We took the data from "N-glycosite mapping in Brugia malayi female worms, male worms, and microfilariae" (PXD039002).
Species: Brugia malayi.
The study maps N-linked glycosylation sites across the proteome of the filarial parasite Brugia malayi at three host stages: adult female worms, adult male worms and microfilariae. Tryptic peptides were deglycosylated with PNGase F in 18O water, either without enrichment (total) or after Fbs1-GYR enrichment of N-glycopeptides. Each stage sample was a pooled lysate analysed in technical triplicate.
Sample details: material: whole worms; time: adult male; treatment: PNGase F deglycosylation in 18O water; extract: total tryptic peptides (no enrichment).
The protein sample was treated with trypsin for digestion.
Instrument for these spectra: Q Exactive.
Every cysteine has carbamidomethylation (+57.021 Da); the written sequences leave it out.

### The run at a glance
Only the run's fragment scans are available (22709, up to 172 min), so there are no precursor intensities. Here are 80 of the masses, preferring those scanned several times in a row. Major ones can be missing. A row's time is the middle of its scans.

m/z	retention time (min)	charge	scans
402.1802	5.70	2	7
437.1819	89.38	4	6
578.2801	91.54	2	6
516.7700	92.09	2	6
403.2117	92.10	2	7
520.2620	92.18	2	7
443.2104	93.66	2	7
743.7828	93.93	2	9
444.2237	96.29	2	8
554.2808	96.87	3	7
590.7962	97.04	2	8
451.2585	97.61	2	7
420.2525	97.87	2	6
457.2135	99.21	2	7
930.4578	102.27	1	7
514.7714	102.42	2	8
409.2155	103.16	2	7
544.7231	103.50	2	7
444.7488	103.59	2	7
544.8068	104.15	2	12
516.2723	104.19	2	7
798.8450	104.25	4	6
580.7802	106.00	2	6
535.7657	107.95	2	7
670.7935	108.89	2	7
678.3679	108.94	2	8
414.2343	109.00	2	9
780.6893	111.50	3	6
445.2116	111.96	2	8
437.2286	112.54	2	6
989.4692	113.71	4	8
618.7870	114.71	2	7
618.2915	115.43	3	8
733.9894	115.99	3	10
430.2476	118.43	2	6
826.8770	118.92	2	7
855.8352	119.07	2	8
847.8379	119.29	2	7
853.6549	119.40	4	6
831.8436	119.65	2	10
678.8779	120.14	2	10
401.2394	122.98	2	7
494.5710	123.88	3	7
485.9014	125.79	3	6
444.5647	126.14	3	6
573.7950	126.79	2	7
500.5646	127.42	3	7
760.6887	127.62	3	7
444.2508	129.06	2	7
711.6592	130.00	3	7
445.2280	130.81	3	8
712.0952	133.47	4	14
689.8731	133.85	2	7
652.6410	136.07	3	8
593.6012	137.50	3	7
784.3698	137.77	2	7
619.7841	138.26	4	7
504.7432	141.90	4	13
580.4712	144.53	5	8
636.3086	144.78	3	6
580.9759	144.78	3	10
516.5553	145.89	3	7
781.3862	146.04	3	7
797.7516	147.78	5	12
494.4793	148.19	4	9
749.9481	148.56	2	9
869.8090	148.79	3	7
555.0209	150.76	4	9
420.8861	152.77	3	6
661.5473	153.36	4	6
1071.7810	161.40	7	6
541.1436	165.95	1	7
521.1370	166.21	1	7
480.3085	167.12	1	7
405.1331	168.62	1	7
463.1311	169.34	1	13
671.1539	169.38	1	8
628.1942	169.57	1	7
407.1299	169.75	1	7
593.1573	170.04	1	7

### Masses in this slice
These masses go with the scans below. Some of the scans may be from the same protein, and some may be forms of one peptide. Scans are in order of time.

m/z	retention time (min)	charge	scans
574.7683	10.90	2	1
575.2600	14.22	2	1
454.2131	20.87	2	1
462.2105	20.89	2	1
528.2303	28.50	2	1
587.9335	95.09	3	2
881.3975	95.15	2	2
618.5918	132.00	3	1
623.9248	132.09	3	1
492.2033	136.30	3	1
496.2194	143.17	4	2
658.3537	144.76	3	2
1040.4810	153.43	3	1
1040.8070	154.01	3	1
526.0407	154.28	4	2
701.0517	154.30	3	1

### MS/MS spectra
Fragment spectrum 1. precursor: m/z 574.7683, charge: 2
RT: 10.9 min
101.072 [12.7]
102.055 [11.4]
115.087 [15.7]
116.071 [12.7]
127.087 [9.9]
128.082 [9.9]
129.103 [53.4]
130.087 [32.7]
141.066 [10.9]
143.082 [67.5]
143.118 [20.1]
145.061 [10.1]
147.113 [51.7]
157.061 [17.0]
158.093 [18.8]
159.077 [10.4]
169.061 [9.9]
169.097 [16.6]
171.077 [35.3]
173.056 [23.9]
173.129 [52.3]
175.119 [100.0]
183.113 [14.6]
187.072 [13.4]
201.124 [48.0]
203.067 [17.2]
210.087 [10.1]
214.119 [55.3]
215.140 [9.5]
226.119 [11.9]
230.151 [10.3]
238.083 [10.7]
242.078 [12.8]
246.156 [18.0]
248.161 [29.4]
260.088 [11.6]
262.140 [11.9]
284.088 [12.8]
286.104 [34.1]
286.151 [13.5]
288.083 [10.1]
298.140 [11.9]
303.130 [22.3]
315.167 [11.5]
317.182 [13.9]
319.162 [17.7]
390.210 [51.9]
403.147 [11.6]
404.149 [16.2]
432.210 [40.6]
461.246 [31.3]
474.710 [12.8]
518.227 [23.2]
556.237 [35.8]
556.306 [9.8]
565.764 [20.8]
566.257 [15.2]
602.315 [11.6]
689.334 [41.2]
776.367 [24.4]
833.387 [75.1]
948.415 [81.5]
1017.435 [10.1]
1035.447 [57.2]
Labelled peaks:
- 175.119: y1 +R
- 390.210: y3 +SQ
- 461.246: y4 +A
- 689.334: y6 +NN
- 776.367: y7 +S
- 833.387: y8 +G
- 948.415: y9 +D
- 474.710: y9++
- 1035.447: y10 +S
- 518.227: y10++
- 201.124: b2 +LS
- 158.093: y1-NH3
- 286.151: y2-NH3
- 1017.435: y10-H2O
- 183.113: b2-H2O
- 298.140: b3-H2O
- 556.237: b6-H2O
- 173.129: a2
- 565.764: parent-H2O++
- 566.257: parent-NH3++
- 141.066: internal AS-H2O
- 145.061: internal GS
- 159.077: internal AS
- 173.056: internal DG
- 203.067: internal SD
- 242.078: internal SDG-H2O
- 260.088: internal SDG
- 101.072: imm Q
Sequence: LSDGSNNASQR
Confidence: 99%
Next best: none found

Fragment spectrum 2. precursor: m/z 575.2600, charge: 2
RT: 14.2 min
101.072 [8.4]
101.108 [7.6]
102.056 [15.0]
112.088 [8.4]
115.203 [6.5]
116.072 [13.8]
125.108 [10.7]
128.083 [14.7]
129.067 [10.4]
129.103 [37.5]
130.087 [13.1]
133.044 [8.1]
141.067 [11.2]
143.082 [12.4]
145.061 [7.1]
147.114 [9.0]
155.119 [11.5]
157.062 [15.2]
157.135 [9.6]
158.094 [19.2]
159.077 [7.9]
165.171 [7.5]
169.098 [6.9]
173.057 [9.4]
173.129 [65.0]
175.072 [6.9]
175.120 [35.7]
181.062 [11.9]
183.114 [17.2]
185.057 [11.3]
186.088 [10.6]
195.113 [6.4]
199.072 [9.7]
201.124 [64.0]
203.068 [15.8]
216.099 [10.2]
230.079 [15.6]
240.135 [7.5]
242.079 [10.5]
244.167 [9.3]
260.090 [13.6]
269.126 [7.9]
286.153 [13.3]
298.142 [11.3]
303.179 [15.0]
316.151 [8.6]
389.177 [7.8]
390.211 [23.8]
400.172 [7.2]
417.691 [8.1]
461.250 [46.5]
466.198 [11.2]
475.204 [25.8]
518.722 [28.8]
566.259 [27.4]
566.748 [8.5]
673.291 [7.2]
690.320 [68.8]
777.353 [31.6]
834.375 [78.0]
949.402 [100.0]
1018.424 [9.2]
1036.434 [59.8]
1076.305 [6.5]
Compared with scan 1, the neutral mass is about 0.98 Da heavier. The peaks in common include that scan's b2, y1, y3 and y4. Shifted by that mass, divided by the ion's charge: scan 1's y6 to 690.320, y7 to 777.353, y8 to 834.375, y9 to 949.402, y9++ to 475.204.
Labelled peaks:
- 175.120: y1 +R
- 303.179: y2 +Q
- 390.211: y3 +S
- 461.250: y4 +A
- 690.320: y6 +NN(deam)
- 777.353: y7 +S
- 389.177: y7++
- 834.375: y8 +G
- 417.691: y8++
- 949.402: y9 +D
- 475.204: y9++
- 1036.434: y10 +S
- 518.722: y10++
- 201.124: b2 +LS
- 316.151: b3 +D
- 158.094: y1-NH3
- 286.153: y2-NH3
- 673.291: y6-NH3
- 466.198: y9-H2O++
- 1018.424: y10-H2O
- 183.114: b2-H2O
- 298.142: b3-H2O
- 173.129: a2
- 566.259: parent-H2O++
- 566.748: parent-NH3++
- 141.067: internal AS-H2O
- 145.061: internal GS
- 159.077: internal AS
- 173.057: internal DG
- 175.072: internal SD-CO
- 185.057: internal SD-H2O
- 203.068: internal SD
- 216.099: internal SQ
- 230.079: internal NN(deam)
- 242.079: internal SDG-H2O
- 260.090: internal SDG
- 101.072: imm Q
- 112.088: imm R-NH3
Sequence: LSDGSNN(deam)ASQR
Confidence: 90%
Next best: LSDGSN(deam)NASQR - 10%
Positional isomers that this scan does not fully resolve.

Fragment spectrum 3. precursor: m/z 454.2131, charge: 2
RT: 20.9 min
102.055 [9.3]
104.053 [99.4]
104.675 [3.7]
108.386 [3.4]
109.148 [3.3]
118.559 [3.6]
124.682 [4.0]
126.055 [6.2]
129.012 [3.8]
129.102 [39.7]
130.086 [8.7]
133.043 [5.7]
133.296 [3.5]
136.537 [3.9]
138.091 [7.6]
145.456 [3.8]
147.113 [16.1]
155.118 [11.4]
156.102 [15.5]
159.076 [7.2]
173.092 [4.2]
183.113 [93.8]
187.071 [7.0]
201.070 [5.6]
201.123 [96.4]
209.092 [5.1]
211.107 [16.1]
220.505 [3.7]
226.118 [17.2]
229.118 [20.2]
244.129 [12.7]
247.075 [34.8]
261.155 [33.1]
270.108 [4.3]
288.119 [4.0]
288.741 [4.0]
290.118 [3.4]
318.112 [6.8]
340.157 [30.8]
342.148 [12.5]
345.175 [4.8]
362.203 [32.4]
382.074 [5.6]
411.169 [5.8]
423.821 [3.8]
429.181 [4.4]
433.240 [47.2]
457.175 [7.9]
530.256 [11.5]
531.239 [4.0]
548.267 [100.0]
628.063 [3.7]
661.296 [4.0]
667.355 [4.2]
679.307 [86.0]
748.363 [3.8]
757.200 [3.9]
Labelled peaks:
- 147.113: y1 +K
- 261.155: y2 +N
- 362.203: y3 +T
- 433.240: y4 +A
- 548.267: y5 +D
- 679.307: y6 +M
- 340.157: y6++
- 229.118: b2 +EV
- 129.102: y1-H2O
- 130.086: y1-NH3
- 244.129: y2-NH3
- 345.175: y3-NH3
- 530.256: y5-H2O
- 531.239: y5-NH3
- 661.296: y6-H2O
- 211.107: b2-H2O
- 342.148: b3-H2O
- 457.175: b4-H2O
- 102.055: a1
- 201.123: a2
- 159.076: internal DA-CO
- 173.092: internal AT
- 187.071: internal DA
- 247.075: internal MD
- 270.108: internal DAT-H2O
- 288.119: internal DAT
- 318.112: internal MDA
- 104.053: imm M
Sequence: EVMDATNK
Confidence: 99%
Next best: none found

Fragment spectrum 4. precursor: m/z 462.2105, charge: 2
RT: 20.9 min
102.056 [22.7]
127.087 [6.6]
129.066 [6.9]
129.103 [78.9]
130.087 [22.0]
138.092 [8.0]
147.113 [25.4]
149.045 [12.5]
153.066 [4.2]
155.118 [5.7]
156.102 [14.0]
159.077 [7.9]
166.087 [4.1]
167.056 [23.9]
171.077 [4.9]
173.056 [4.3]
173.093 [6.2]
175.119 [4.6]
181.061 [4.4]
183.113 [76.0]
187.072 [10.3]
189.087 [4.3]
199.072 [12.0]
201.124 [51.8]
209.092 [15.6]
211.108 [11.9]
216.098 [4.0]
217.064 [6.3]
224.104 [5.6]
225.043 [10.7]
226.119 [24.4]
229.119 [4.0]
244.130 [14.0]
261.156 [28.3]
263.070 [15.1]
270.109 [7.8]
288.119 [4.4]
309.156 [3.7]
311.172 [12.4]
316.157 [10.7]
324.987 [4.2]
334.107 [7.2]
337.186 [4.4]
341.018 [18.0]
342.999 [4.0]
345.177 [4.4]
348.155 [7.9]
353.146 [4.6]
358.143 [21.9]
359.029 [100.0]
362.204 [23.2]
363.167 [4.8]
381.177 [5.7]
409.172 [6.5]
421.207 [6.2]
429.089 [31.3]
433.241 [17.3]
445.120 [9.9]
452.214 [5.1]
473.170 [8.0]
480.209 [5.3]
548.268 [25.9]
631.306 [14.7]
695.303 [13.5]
Relative to scan 3, the neutral mass is about 15.99 Da heavier. Shared peaks include that scan's b2, y1, y2, y3, y4 and y5. Shifted by that mass, divided by the ion's charge: scan 3's y6 to 695.303, y6++ to 348.155.
Labelled peaks:
- 147.113: y1 +K
- 261.156: y2 +N
- 362.204: y3 +T
- 433.241: y4 +A
- 548.268: y5 +D
- 695.303: y6 +M(ox)
- 348.155: y6++
- 229.119: b2 +EV
- 129.103: y1-H2O
- 130.087: y1-NH3
- 244.130: y2-NH3
- 345.177: y3-NH3
- 631.306: y6-CH4SO
- 316.157: y6-CH4SO++
- 211.108: b2-H2O
- 358.143: b3-H2O
- 473.170: b4-H2O
- 102.056: a1
- 201.124: a2
- 270.109: internal DAT-H2O
- 288.119: internal DAT
- 334.107: internal M(ox)DA
Sequence: EVM(ox)DATNK
Confidence: 99%
Next best: none found

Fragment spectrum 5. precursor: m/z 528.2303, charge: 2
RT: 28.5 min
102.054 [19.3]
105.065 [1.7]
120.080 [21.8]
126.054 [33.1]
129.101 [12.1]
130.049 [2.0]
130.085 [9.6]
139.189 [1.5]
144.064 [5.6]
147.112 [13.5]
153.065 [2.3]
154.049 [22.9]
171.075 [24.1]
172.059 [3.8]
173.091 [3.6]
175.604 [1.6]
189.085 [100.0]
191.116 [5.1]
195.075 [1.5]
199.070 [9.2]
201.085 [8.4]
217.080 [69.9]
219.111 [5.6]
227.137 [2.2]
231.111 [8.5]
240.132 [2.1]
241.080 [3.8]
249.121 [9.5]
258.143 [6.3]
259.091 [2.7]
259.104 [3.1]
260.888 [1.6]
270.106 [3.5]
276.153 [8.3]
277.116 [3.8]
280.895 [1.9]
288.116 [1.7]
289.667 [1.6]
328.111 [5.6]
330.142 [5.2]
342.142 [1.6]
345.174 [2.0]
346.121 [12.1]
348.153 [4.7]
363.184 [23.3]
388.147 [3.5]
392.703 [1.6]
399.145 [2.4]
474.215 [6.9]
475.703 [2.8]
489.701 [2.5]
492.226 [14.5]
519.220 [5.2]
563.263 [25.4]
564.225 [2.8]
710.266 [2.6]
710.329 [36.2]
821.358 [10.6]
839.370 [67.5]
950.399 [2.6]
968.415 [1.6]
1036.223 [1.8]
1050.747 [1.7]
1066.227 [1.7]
Labelled peaks:
- 147.112: y1 +K
- 276.153: y2 +E
- 363.184: y3 +S
- 492.226: y4 +E
- 563.263: y5 +A
- 710.329: y6 +F
- 839.370: y7 +E
- 968.415: y8 +E
- 217.080: b2 +SE
- 346.121: b3 +E
- 564.225: b5 +FA
- 129.101: y1-H2O
- 130.085: y1-NH3
- 258.143: y2-H2O
- 345.174: y3-H2O
- 474.215: y4-H2O
- 821.358: y7-H2O
- 950.399: y8-H2O
- 475.703: y8-H2O++
- 199.070: b2-H2O
- 328.111: b3-H2O
- 189.085: a2
- 519.220: parent-H2O++
- 173.091: internal AE-CO
- 191.116: internal FA-CO
- 201.085: internal AE
- 219.111: internal FA
- 241.080: internal EE-H2O
- 249.121: internal EF-CO
- 259.091: internal EE
- 259.104: internal EF-H2O
- 270.106: internal AES-H2O
- 277.116: internal EF
- 288.116: internal AES
- 330.142: internal EFA-H2O
- 348.153: internal EFA
- 102.054: imm E
- 120.080: imm F
Sequence: SEEFAESEK
Confidence: 99%
Next best: none found

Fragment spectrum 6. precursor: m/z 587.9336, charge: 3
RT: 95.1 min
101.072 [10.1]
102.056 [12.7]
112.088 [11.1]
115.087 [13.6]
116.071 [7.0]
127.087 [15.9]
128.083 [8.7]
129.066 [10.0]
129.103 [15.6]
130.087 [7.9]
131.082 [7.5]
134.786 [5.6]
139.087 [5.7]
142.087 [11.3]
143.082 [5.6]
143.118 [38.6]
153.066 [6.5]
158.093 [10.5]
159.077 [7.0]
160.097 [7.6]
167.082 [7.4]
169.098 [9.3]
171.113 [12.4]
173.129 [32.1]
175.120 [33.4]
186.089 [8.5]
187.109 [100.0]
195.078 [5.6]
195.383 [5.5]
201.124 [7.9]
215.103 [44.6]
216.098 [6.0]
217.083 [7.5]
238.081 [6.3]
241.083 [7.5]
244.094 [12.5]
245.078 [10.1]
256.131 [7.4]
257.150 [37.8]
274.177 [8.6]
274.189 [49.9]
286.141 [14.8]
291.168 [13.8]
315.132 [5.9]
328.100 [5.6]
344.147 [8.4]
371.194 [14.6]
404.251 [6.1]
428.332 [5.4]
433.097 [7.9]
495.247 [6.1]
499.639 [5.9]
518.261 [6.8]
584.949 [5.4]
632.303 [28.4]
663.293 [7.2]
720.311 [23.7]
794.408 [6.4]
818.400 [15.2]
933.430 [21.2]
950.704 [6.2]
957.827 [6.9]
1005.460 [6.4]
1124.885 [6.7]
Labelled peaks:
- 175.120: y1 +R
- 274.189: y2 +V
- 518.261: y4 +ED
- 632.303: y5 +N
- 818.400: y7 +SV
- 933.430: y8 +D
- 215.103: b2 +DV
- 286.141: b3 +A
- 158.093: y1-NH3
- 187.109: a2
- 216.098: internal SAG
- 315.132: internal GQE
- 344.147: internal EDV
- 101.072: imm Q
- 102.056: imm E
- 112.088: imm R-NH3
Sequence: DVASAGQEADSVNEDVR
Confidence: 99%
Next best: none found

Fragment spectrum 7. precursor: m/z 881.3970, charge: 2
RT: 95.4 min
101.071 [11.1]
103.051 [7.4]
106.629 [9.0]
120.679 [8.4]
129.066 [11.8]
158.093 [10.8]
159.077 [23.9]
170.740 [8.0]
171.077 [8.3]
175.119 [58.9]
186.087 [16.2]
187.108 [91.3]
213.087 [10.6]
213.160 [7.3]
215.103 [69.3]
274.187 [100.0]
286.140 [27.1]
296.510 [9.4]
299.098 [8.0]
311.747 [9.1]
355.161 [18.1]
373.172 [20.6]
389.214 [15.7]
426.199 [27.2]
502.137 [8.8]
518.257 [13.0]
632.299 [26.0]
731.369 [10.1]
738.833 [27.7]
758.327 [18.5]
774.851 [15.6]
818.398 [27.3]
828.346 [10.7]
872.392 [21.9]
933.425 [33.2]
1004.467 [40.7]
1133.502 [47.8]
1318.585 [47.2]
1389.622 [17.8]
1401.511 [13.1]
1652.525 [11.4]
The same neutral mass as scan 6, in a different charge state and at about the same time. Shared peaks include that scan's b2, b3, y1, y2, y4, y5, y7 and y8.
Labelled peaks:
- 175.119: y1 +R
- 274.187: y2 +V
- 389.214: y3 +D
- 518.257: y4 +E
- 632.299: y5 +N
- 731.369: y6 +V
- 818.398: y7 +S
- 933.425: y8 +D
- 1004.467: y9 +A
- 1133.502: y10 +E
- 1318.585: y12 +GQ
- 1389.622: y13 +A
- 738.833: y14++ +S
- 215.103: b2 +DV
- 286.140: b3 +A
- 373.172: b4 +S
- 758.327: b8
- 158.093: y1-NH3
- 355.161: b4-H2O
- 426.199: b5-H2O
- 187.108: a2
- 872.392: parent-H2O++
- 129.066: internal AG
- 159.077: internal AS
- 186.087: internal GQ
- 101.071: imm Q
Sequence: DVASAGQEADSVNEDVR
Confidence: 99%
Next best: none found

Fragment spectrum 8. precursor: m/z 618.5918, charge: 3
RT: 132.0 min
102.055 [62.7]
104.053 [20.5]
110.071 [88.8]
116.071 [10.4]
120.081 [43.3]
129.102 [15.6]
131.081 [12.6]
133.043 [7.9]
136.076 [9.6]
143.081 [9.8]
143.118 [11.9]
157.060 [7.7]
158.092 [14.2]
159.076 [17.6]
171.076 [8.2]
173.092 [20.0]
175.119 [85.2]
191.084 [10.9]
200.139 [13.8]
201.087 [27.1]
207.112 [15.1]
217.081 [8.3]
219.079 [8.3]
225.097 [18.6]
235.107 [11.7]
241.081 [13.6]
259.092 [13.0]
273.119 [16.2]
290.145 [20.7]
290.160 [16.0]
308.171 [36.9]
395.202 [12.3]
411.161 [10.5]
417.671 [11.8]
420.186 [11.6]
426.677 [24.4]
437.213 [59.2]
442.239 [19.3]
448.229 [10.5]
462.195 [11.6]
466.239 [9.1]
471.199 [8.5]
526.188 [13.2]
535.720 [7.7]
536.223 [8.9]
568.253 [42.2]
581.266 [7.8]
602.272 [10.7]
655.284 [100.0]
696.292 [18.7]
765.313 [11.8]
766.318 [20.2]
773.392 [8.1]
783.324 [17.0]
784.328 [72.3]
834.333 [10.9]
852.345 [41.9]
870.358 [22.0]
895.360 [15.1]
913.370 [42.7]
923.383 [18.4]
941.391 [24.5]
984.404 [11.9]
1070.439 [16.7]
Labelled peaks:
- 175.119: y1 +R
- 290.145: y2 +D
- 437.213: y3 +F
- 568.253: y4 +M
- 655.284: y5 +S
- 784.328: y6 +E
- 913.370: y7 +E
- 984.404: y8 +A
- 536.223: y9++ +S
- 308.171: b3 +AVH
- 395.202: b4 +S
- 466.239: b5 +A
- 581.266: b6 +D
- 696.292: b7 +D
- 783.324: b8 +S
- 870.358: b9 +S
- 941.391: b10 +A
- 471.199: b10++
- 1070.439: b11 +E
- 535.720: b11++
- 158.092: y1-NH3
- 273.119: y2-NH3
- 420.186: y3-NH3
- 766.318: y6-H2O
- 895.360: y7-H2O
- 290.160: b3-H2O
- 448.229: b5-H2O
- 765.313: b8-H2O
- 852.345: b9-H2O
- 426.677: b9-H2O++
- 923.383: b10-H2O
- 462.195: b10-H2O++
- 143.118: a2
- 131.081: internal SA-CO
- 159.076: internal SA
- 173.092: internal AE-CO
- 191.084: internal SM-CO
- 201.087: internal AE
- 217.081: internal ES
- 219.079: internal SM
- 225.097: internal HS
- 241.081: internal EE-H2O
- 259.092: internal EE
- 411.161: internal HSAD
- 102.055: imm E
- 104.053: imm M
- 110.071: imm H
- 120.081: imm F
Sequence: AVHSADDSSAEESMFDR
Confidence: 99%
Next best: none found

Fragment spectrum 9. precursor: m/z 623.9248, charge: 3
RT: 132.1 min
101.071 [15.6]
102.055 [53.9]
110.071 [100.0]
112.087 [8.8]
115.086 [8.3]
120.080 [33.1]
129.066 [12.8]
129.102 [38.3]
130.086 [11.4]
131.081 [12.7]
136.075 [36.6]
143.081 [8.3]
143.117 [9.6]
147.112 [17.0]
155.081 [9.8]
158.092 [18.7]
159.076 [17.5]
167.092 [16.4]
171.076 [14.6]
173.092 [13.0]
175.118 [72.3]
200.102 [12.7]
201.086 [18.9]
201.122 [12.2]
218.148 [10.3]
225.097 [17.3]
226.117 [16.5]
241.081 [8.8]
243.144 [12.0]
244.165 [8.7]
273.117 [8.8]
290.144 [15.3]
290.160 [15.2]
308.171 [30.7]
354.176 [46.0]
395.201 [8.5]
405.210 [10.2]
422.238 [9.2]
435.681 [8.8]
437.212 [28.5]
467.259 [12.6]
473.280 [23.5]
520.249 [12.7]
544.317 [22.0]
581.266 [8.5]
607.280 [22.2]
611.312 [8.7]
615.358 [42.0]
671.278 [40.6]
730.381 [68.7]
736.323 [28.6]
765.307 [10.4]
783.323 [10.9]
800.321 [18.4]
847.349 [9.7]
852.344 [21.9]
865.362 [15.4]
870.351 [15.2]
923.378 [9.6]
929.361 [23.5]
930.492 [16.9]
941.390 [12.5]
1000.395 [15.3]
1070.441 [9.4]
Against scan 8, this peptide measures about 16.00 Da heavier. Recurring here: that scan's b6, b8, b9, b10, b11, y1, y2 and y3. Shifted by that mass: that scan's y5 to 671.278, y6 to 800.321, y7 to 929.361, y8 to 1000.395.
Labelled peaks:
- 175.118: y1 +R
- 290.144: y2 +D
- 437.212: y3 +F
- 671.278: y5 +SM(ox)
- 800.321: y6 +E
- 929.361: y7 +E
- 1000.395: y8 +A
- 308.171: b3 +AVH
- 395.201: b4 +S
- 581.266: b6 +AD
- 783.323: b8 +DS
- 870.351: b9 +S
- 435.681: b9++
- 941.390: b10 +A
- 1070.441: b11 +E
- 158.092: y1-NH3
- 273.117: y2-NH3
- 520.249: y4-CH4SO
- 607.280: y5-CH4SO
- 736.323: y6-CH4SO
- 865.362: y7-CH4SO
- 290.160: b3-H2O
- 765.307: b8-H2O
- 852.344: b9-H2O
- 923.378: b10-H2O
- 143.117: a2
- 131.081: internal SA-CO
- 159.076: internal SA
- 173.092: internal AE-CO
- 201.086: internal AE
- 225.097: internal HS
- 102.055: imm E
- 110.071: imm H
- 112.087: imm R-NH3
- 120.080: imm F
Sequence: AVHSADDSSAEESM(ox)FDR
Confidence: 99%
Next best: none found

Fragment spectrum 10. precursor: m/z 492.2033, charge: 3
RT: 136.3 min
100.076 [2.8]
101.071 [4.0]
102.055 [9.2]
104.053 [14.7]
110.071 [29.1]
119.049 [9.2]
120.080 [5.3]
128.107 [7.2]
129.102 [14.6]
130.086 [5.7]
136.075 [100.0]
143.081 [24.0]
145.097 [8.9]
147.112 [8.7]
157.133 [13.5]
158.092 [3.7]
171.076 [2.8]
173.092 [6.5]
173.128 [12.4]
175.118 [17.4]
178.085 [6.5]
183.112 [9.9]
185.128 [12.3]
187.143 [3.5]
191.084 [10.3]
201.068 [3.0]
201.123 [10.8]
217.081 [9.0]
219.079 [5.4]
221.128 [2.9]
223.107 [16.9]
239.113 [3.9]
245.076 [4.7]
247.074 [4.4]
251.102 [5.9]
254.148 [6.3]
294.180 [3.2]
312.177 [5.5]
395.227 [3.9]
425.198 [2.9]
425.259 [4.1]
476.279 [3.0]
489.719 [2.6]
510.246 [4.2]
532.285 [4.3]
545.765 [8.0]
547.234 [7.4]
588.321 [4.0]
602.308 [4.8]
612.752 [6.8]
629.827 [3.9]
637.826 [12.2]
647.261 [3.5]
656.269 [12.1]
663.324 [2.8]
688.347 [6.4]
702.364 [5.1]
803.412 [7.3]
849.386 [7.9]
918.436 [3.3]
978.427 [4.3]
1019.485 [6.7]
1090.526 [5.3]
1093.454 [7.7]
Labelled peaks:
- 147.112: y1 +K
- 294.180: y2 +F
- 395.227: y3 +T
- 532.285: y4 +H
- 663.324: y5 +M
- 849.386: y7 +GE
- 425.198: y7++
- 978.427: y8 +E
- 489.719: y8++
- 1093.454: y9 +D
- 547.234: y9++
- 612.752: y10++ +M
- 656.269: y11++ +S
- 251.102: b2 +YS
- 129.102: y1-H2O
- 130.086: y1-NH3
- 647.261: y11-H2O++
- 223.107: a2
- 191.084: internal SM-CO
- 201.068: internal SM-H2O
- 217.081: internal DE-CO
- 219.079: internal SM
- 239.113: internal HT
- 245.076: internal DE
- 247.074: internal MD
- 102.055: imm E
- 104.053: imm M
- 110.071: imm H
- 120.080: imm F
- 136.075: imm Y
Sequence: YSMDEGEMHTFK
Confidence: 99%
Next best: none found
Another precursor seems to contribute: VTALATDTNYLHR (3+), giving y1 175.118, b2 201.123, y2 312.177, y3 425.259, y4 588.321, y5 702.364, y6 803.412, y7 918.436, y8 1019.485, y9 1090.526

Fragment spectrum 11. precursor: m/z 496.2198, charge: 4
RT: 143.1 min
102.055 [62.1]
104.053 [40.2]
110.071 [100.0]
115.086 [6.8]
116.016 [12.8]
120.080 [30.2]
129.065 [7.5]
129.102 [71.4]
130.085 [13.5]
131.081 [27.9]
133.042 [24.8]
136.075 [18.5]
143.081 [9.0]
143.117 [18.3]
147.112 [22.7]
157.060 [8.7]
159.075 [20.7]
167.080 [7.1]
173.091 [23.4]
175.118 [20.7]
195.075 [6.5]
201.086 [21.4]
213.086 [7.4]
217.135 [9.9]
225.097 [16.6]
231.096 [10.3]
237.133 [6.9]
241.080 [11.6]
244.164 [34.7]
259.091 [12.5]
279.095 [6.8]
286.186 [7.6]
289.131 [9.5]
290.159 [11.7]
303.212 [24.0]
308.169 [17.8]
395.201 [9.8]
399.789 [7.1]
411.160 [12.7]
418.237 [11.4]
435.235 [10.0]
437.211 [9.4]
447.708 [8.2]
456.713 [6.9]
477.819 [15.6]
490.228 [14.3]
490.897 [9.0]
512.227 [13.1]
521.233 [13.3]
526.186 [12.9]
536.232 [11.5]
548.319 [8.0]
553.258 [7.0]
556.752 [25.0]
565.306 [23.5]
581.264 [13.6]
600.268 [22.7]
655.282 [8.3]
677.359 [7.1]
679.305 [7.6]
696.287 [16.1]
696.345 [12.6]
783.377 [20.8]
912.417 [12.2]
Relative to scan 8, this peptide measures about 128.10 Da heavier. Shared peaks include scan 8's b3, b4, b6 and b7. Shifted by that mass: scan 8's y1 to 303.212 (y2 here), y2 to 418.237 (y3 here), y3 to 565.306 (y4 here), y4 to 696.345 (y5 here), y5 to 783.377 (y6 here).
Labelled peaks:
- 147.112: y1 +K
- 303.212: y2 +R
- 418.237: y3 +D
- 565.306: y4 +F
- 696.345: y5 +M
- 783.377: y6 +S
- 912.417: y7 +E
- 456.713: y7++
- 521.233: y8++ +E
- 556.752: y9++ +A
- 600.268: y10++ +S
- 308.169: b3 +AVH
- 395.201: b4 +S
- 581.264: b6 +AD
- 696.287: b7 +D
- 129.102: y1-H2O
- 130.085: y1-NH3
- 286.186: y2-NH3
- 447.708: y7-H2O++
- 512.227: y8-H2O++
- 290.159: b3-H2O
- 143.117: a2
- 131.081: internal SA-CO
- 159.075: internal SA
- 173.091: internal AE-CO
- 201.086: internal AE
- 225.097: internal HS
- 231.096: internal EE-CO
- 237.133: internal VH
- 241.080: internal EE-H2O
- 259.091: internal EE
- 411.160: internal HSAD
- 102.055: imm E
- 104.053: imm M
- 110.071: imm H
- 120.080: imm F
Sequence: AVHSADDSSAEESMFDRK
Confidence: 99%
Next best: none found

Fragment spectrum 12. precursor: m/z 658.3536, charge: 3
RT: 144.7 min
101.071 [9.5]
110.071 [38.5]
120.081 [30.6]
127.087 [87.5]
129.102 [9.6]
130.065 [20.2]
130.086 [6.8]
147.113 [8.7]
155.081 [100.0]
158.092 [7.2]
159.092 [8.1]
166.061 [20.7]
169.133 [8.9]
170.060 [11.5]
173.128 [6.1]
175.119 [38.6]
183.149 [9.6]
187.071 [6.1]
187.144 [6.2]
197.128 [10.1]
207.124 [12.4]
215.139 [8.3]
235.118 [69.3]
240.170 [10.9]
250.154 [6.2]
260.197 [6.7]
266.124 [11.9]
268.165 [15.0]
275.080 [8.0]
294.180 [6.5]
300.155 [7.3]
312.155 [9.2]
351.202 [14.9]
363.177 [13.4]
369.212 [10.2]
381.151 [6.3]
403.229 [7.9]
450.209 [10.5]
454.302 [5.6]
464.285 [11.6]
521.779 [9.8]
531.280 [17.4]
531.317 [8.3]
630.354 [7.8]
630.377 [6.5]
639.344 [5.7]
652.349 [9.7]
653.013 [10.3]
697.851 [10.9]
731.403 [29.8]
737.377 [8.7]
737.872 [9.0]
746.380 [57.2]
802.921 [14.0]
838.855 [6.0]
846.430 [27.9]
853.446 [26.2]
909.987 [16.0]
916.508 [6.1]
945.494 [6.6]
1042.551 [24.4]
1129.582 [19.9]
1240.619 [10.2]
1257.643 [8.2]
Labelled peaks:
- 175.119: y1 +R
- 403.229: y3 +LD
- 630.354: y5 +VQ
- 731.403: y6 +T
- 846.430: y7 +D
- 945.494: y8 +V
- 1042.551: y9 +P
- 521.779: y9++
- 1129.582: y10 +S
- 1257.643: y11 +Q
- 697.851: y12++ +H
- 746.380: y13++ +P
- 802.921: y14++ +I
- 853.446: y15++ +T
- 909.987: y16++ +L
- 639.344: y17+++ +P
- 155.081: b2 +GP
- 268.165: b3 +L
- 369.212: b4 +T
- 158.092: y1-NH3
- 1240.619: y11-NH3
- 737.377: y13-H2O++
- 737.872: y13-NH3++
- 250.154: b3-H2O
- 351.202: b4-H2O
- 464.285: b5-H2O
- 127.087: a2
- 240.170: a3
- 652.349: parent-H2O+++
- 169.133: internal PV-CO
- 187.144: internal LT-CO
- 197.128: internal PV
- 207.124: internal PH-CO
- 215.139: internal LT
- 235.118: internal PH
- 266.124: internal HQ
- 312.155: internal PVD
- 363.177: internal PHQ
- 450.209: internal PHQS
- 101.071: imm Q
- 110.071: imm H
Sequence: GPLTIPHQSPVDTVQLDR
Confidence: 99%
Next best: none found

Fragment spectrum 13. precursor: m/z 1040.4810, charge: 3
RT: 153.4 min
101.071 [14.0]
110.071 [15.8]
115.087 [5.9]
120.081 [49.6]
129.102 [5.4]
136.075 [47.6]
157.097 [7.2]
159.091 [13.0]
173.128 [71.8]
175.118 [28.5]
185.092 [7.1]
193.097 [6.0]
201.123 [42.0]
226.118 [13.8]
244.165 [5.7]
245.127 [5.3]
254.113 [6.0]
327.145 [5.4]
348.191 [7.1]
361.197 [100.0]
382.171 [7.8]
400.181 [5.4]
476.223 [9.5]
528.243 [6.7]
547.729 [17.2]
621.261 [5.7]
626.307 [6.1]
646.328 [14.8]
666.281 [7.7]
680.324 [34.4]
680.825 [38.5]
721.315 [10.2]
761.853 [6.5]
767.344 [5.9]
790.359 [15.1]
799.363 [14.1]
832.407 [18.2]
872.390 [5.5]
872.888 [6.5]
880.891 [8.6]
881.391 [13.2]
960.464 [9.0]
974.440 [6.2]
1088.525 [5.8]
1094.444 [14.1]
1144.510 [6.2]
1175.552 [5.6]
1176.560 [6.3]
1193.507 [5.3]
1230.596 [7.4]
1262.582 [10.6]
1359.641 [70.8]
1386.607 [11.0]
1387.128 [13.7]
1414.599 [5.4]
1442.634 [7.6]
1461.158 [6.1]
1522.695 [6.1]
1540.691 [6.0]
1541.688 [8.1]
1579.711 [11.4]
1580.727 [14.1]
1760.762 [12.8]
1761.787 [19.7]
Labelled peaks:
- 175.118: y1 +R
- 361.197: y2 +W
- 476.223: y3 +D
- 646.328: y5 +GL
- 832.407: y6 +W
- 960.464: y7 +Q
- 1088.525: y8 +Q
- 1175.552: y9 +S
- 1262.582: y10 +S
- 1359.641: y11 +P
- 680.324: y11++
- 1522.695: y12 +Y
- 761.853: y12++
- 1579.711: y13 +G
- 790.359: y13++
- 1386.607: y24++
- 201.123: b2 +TV
- 348.191: b3 +F
- 721.315: b13++
- 1540.691: b14 +V
- 799.363: b15++ +G
- 1760.762: b16 +Y
- 880.891: b16++
- 1144.510: b21++
- 872.390: b16-NH3++
- 173.128: a2
- 129.102: internal VG-CO
- 157.097: internal VG
- 185.092: internal PS
- 226.118: internal PQ
- 245.127: internal FP
- 400.181: internal QDVG
- 666.281: internal PQSTHD
- 101.071: imm Q
- 110.071: imm H
- 120.081: imm F
- 136.075: imm Y
- 159.091: imm W
- 680.825: y11++ M+1
- 872.888: b16-NH3++ M+1
- 881.391: b16++ M+1
- 1176.560: y9 M+1
- 1541.688: b14 M+1
- 1580.727: y13 M+1
Sequence: TVFPQSTHDANQDVGYPSSQQWGLDWR
Confidence: 99%
Next best: none found

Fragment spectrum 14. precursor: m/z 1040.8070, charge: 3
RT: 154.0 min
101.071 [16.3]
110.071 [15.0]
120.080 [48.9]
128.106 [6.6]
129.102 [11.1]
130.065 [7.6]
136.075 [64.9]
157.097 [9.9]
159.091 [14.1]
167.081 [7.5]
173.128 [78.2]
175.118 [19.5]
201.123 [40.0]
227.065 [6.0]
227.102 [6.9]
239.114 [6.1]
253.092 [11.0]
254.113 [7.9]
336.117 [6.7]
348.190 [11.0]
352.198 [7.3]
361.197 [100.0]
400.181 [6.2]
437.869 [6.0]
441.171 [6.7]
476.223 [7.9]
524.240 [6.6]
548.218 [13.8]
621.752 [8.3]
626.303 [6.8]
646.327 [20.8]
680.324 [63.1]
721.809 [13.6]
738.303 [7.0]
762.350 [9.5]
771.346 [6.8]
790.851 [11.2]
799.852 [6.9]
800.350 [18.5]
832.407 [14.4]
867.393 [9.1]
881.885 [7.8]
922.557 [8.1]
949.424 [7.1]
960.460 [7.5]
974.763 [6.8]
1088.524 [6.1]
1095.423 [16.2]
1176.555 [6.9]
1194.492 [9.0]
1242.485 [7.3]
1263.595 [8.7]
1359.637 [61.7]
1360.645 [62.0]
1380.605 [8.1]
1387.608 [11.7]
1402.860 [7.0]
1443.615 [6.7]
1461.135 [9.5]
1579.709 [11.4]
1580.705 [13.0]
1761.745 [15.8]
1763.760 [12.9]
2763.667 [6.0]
Against scan 13, the neutral mass is about 0.98 Da heavier. Shared peaks include that scan's y3, y5, y6, y7, y8, y11, y11++ and y13. Moved by the same mass, divided by the ion's charge: that scan's b13++ to 721.809, b15++ to 799.852, b16 to 1761.745.
Labelled peaks:
- 175.118: y1 +R
- 361.197: y2 +W
- 476.223: y3 +D
- 646.327: y5 +GL
- 832.407: y6 +W
- 960.460: y7 +Q
- 1088.524: y8 +Q
- 1359.637: y11 +PSS
- 680.324: y11++
- 1579.709: y13 +GY
- 201.123: b2 +TV
- 348.190: b3 +F
- 721.809: b13++
- 771.346: b14++ +V
- 799.852: b15++ +G
- 1761.745: b16 +Y
- 1380.605: b25++
- 1580.705: b15-H2O
- 790.851: b15-H2O++
- 173.128: a2
- 129.102: internal VG-CO
- 157.097: internal VG
- 239.114: internal TH
- 253.092: internal HD
- 400.181: internal QDVG
- 441.171: internal STHD
- 101.071: imm Q
- 110.071: imm H
- 120.080: imm F
- 136.075: imm Y
- 159.091: imm W
- 1360.645: y11 M+1
Sequence: TVFPQSTHDAN(deam)QDVGYPSSQQWGLDWR
Confidence: 75%
Next best: TVFPQ(deam)STHDANQDVGYPSSQQWGLDWR - 10%; TVFPQSTHDANQ(deam)DVGYPSSQQWGLDWR - 10%
Positional isomers that this scan does not fully resolve.

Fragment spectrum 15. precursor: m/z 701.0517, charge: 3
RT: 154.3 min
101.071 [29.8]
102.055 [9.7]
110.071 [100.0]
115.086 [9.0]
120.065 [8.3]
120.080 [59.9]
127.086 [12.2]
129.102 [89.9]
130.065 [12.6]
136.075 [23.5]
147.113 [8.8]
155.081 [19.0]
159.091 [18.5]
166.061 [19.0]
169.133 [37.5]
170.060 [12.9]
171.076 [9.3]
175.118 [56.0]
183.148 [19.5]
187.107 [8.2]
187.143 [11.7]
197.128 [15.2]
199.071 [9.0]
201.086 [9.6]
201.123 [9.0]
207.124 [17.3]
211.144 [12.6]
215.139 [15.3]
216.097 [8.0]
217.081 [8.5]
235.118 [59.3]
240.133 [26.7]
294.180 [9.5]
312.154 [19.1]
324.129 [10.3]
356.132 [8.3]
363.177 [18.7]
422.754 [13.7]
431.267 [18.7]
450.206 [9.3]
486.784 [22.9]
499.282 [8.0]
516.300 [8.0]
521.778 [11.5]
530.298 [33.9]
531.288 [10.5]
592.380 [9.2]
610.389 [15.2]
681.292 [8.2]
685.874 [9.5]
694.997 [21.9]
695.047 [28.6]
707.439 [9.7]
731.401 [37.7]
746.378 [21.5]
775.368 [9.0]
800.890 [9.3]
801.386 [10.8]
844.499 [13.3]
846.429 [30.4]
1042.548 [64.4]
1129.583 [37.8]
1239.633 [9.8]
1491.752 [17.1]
Compared with scan 12, the neutral mass is about 128.09 Da heavier. The peaks in common include that scan's y1, y6, y7, y9, y9++, y10 and y13++.
Labelled peaks:
- 175.118: y1 +R
- 531.288: y4 +QLD
- 731.401: y6 +TV
- 846.429: y7 +D
- 1042.548: y9 +PV
- 521.778: y9++
- 1129.583: y10 +S
- 1491.752: y13 +PHQ
- 746.378: y13++
- 610.389: b6
- 707.439: b7 +P
- 844.499: b8 +H
- 422.754: b8++
- 486.784: b9++ +Q
- 530.298: b10++ +S
- 685.874: b13++ +PVD
- 1239.633: y11-H2O
- 592.380: b6-H2O
- 695.047: parent-H2O+++
- 127.086: internal GP-CO
- 155.081: internal GP
- 169.133: internal PV-CO
- 183.148: internal PL-CO
- 187.143: internal LT-CO
- 197.128: internal PV
- 199.071: internal DT-H2O
- 201.123: internal TV
- 207.124: internal PH-CO
- 211.144: internal PL
- 215.139: internal LT
- 216.097: internal QS
- 217.081: internal DT
- 235.118: internal PH
- 312.154: internal PVD
- 363.177: internal PHQ
- 450.206: internal PHQS
- 101.071: imm Q
- 110.071: imm H
Sequence: KGPLTIPHQSPVDTVQLDR
Confidence: 99%
Next best: none found

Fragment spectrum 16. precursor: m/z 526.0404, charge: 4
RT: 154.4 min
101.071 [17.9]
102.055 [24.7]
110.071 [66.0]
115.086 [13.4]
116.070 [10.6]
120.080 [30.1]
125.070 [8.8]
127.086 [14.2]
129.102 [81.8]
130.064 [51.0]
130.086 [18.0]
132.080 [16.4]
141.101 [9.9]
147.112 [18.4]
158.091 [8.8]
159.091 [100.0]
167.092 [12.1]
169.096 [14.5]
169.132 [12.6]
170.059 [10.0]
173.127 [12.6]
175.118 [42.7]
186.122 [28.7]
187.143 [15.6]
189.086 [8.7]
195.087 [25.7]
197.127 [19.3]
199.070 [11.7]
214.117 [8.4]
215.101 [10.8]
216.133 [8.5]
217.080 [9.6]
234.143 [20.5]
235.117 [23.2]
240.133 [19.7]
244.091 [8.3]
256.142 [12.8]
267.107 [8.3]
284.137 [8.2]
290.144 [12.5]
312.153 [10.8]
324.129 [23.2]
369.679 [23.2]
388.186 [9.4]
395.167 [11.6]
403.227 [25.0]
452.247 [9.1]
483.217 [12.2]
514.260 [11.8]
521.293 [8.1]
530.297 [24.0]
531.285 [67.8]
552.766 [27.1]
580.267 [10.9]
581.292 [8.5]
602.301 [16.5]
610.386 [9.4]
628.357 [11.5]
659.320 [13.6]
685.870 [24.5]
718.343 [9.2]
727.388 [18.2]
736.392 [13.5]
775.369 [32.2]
The same neutral mass as scan 15, in a different charge state and at about the same time. Shared peaks include scan 15's b6, b10++, b13++, y1 and y4.
Labelled peaks:
- 175.118: y1 +R
- 290.144: y2 +D
- 403.227: y3 +L
- 531.285: y4 +Q
- 186.122: b2 +KG
- 610.386: b6
- 530.297: b10++
- 628.357: b12++ +PV
- 685.870: b13++ +D
- 736.392: b14++ +T
- 158.091: y1-NH3
- 514.260: y4-NH3
- 169.096: b2-NH3
- 521.293: b10-H2O++
- 727.388: b14-H2O++
- 312.153: internal PVD
- 101.071: imm Q
- 110.071: imm H
Sequence: KGPLTIPHQSPVDTVQLDR
Confidence: 99%
Next best: none found
Another precursor seems to contribute: EKNEPWNVDTIGHEAFSK (4+), giving y1 147.112, y2 234.143, y4 452.247, y5 581.292, y6 718.343, y7 775.369

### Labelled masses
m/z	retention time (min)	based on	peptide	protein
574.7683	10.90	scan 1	LSDGSNNASQR	Reticulon-like protein (A0A4E9FWJ4)
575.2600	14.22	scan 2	LSDGSNN(deam)ASQR (site uncertain)	Reticulon-like protein (A0A4E9FWJ4)
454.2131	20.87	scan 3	EVMDATNK	Reticulon-like protein (A0A4E9FWJ4)
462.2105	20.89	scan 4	EVM(ox)DATNK	Reticulon-like protein (A0A4E9FWJ4)
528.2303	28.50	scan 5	SEEFAESEK	Reticulon-like protein (A0A4E9FWJ4)
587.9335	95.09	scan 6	DVASAGQEADSVNEDVR	Reticulon-like protein (A0A4E9FWJ4)
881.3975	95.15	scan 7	DVASAGQEADSVNEDVR	Reticulon-like protein (A0A4E9FWJ4)
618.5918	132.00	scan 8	AVHSADDSSAEESMFDR	Reticulon-like protein (A0A4E9FWJ4)
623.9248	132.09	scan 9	AVHSADDSSAEESM(ox)FDR	Reticulon-like protein (A0A4E9FWJ4)
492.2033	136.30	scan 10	YSMDEGEMHTFK	Reticulon-like protein (A0A4E9FWJ4)
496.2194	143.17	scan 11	AVHSADDSSAEESMFDRK	Reticulon-like protein (A0A4E9FWJ4)
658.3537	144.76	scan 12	GPLTIPHQSPVDTVQLDR	Reticulon-like protein (A0A4E9FWJ4)
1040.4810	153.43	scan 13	TVFPQSTHDANQDVGYPSSQQWGLDWR	Reticulon-like protein (A0A4E9FWJ4)
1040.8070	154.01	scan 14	TVFPQSTHDAN(deam)QDVGYPSSQQWGLDWR (site uncertain)	Reticulon-like protein (A0A4E9FWJ4)
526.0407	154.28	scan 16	KGPLTIPHQSPVDTVQLDR	Reticulon-like protein (A0A4E9FWJ4)
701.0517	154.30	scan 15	KGPLTIPHQSPVDTVQLDR	Reticulon-like protein (A0A4E9FWJ4)

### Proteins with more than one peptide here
- Scans 1, 2, 3, 4, 5, 6, 7, 8, 9, 10, 11, 12, 13, 14, 15 and 16: 10 peptides of Reticulon-like protein (Bm6202, A0A4E9FWJ4). These scans cover residues 135-143, 154-161, 215-243, 330-340, 346-372 and 396-431 of its 701 residues.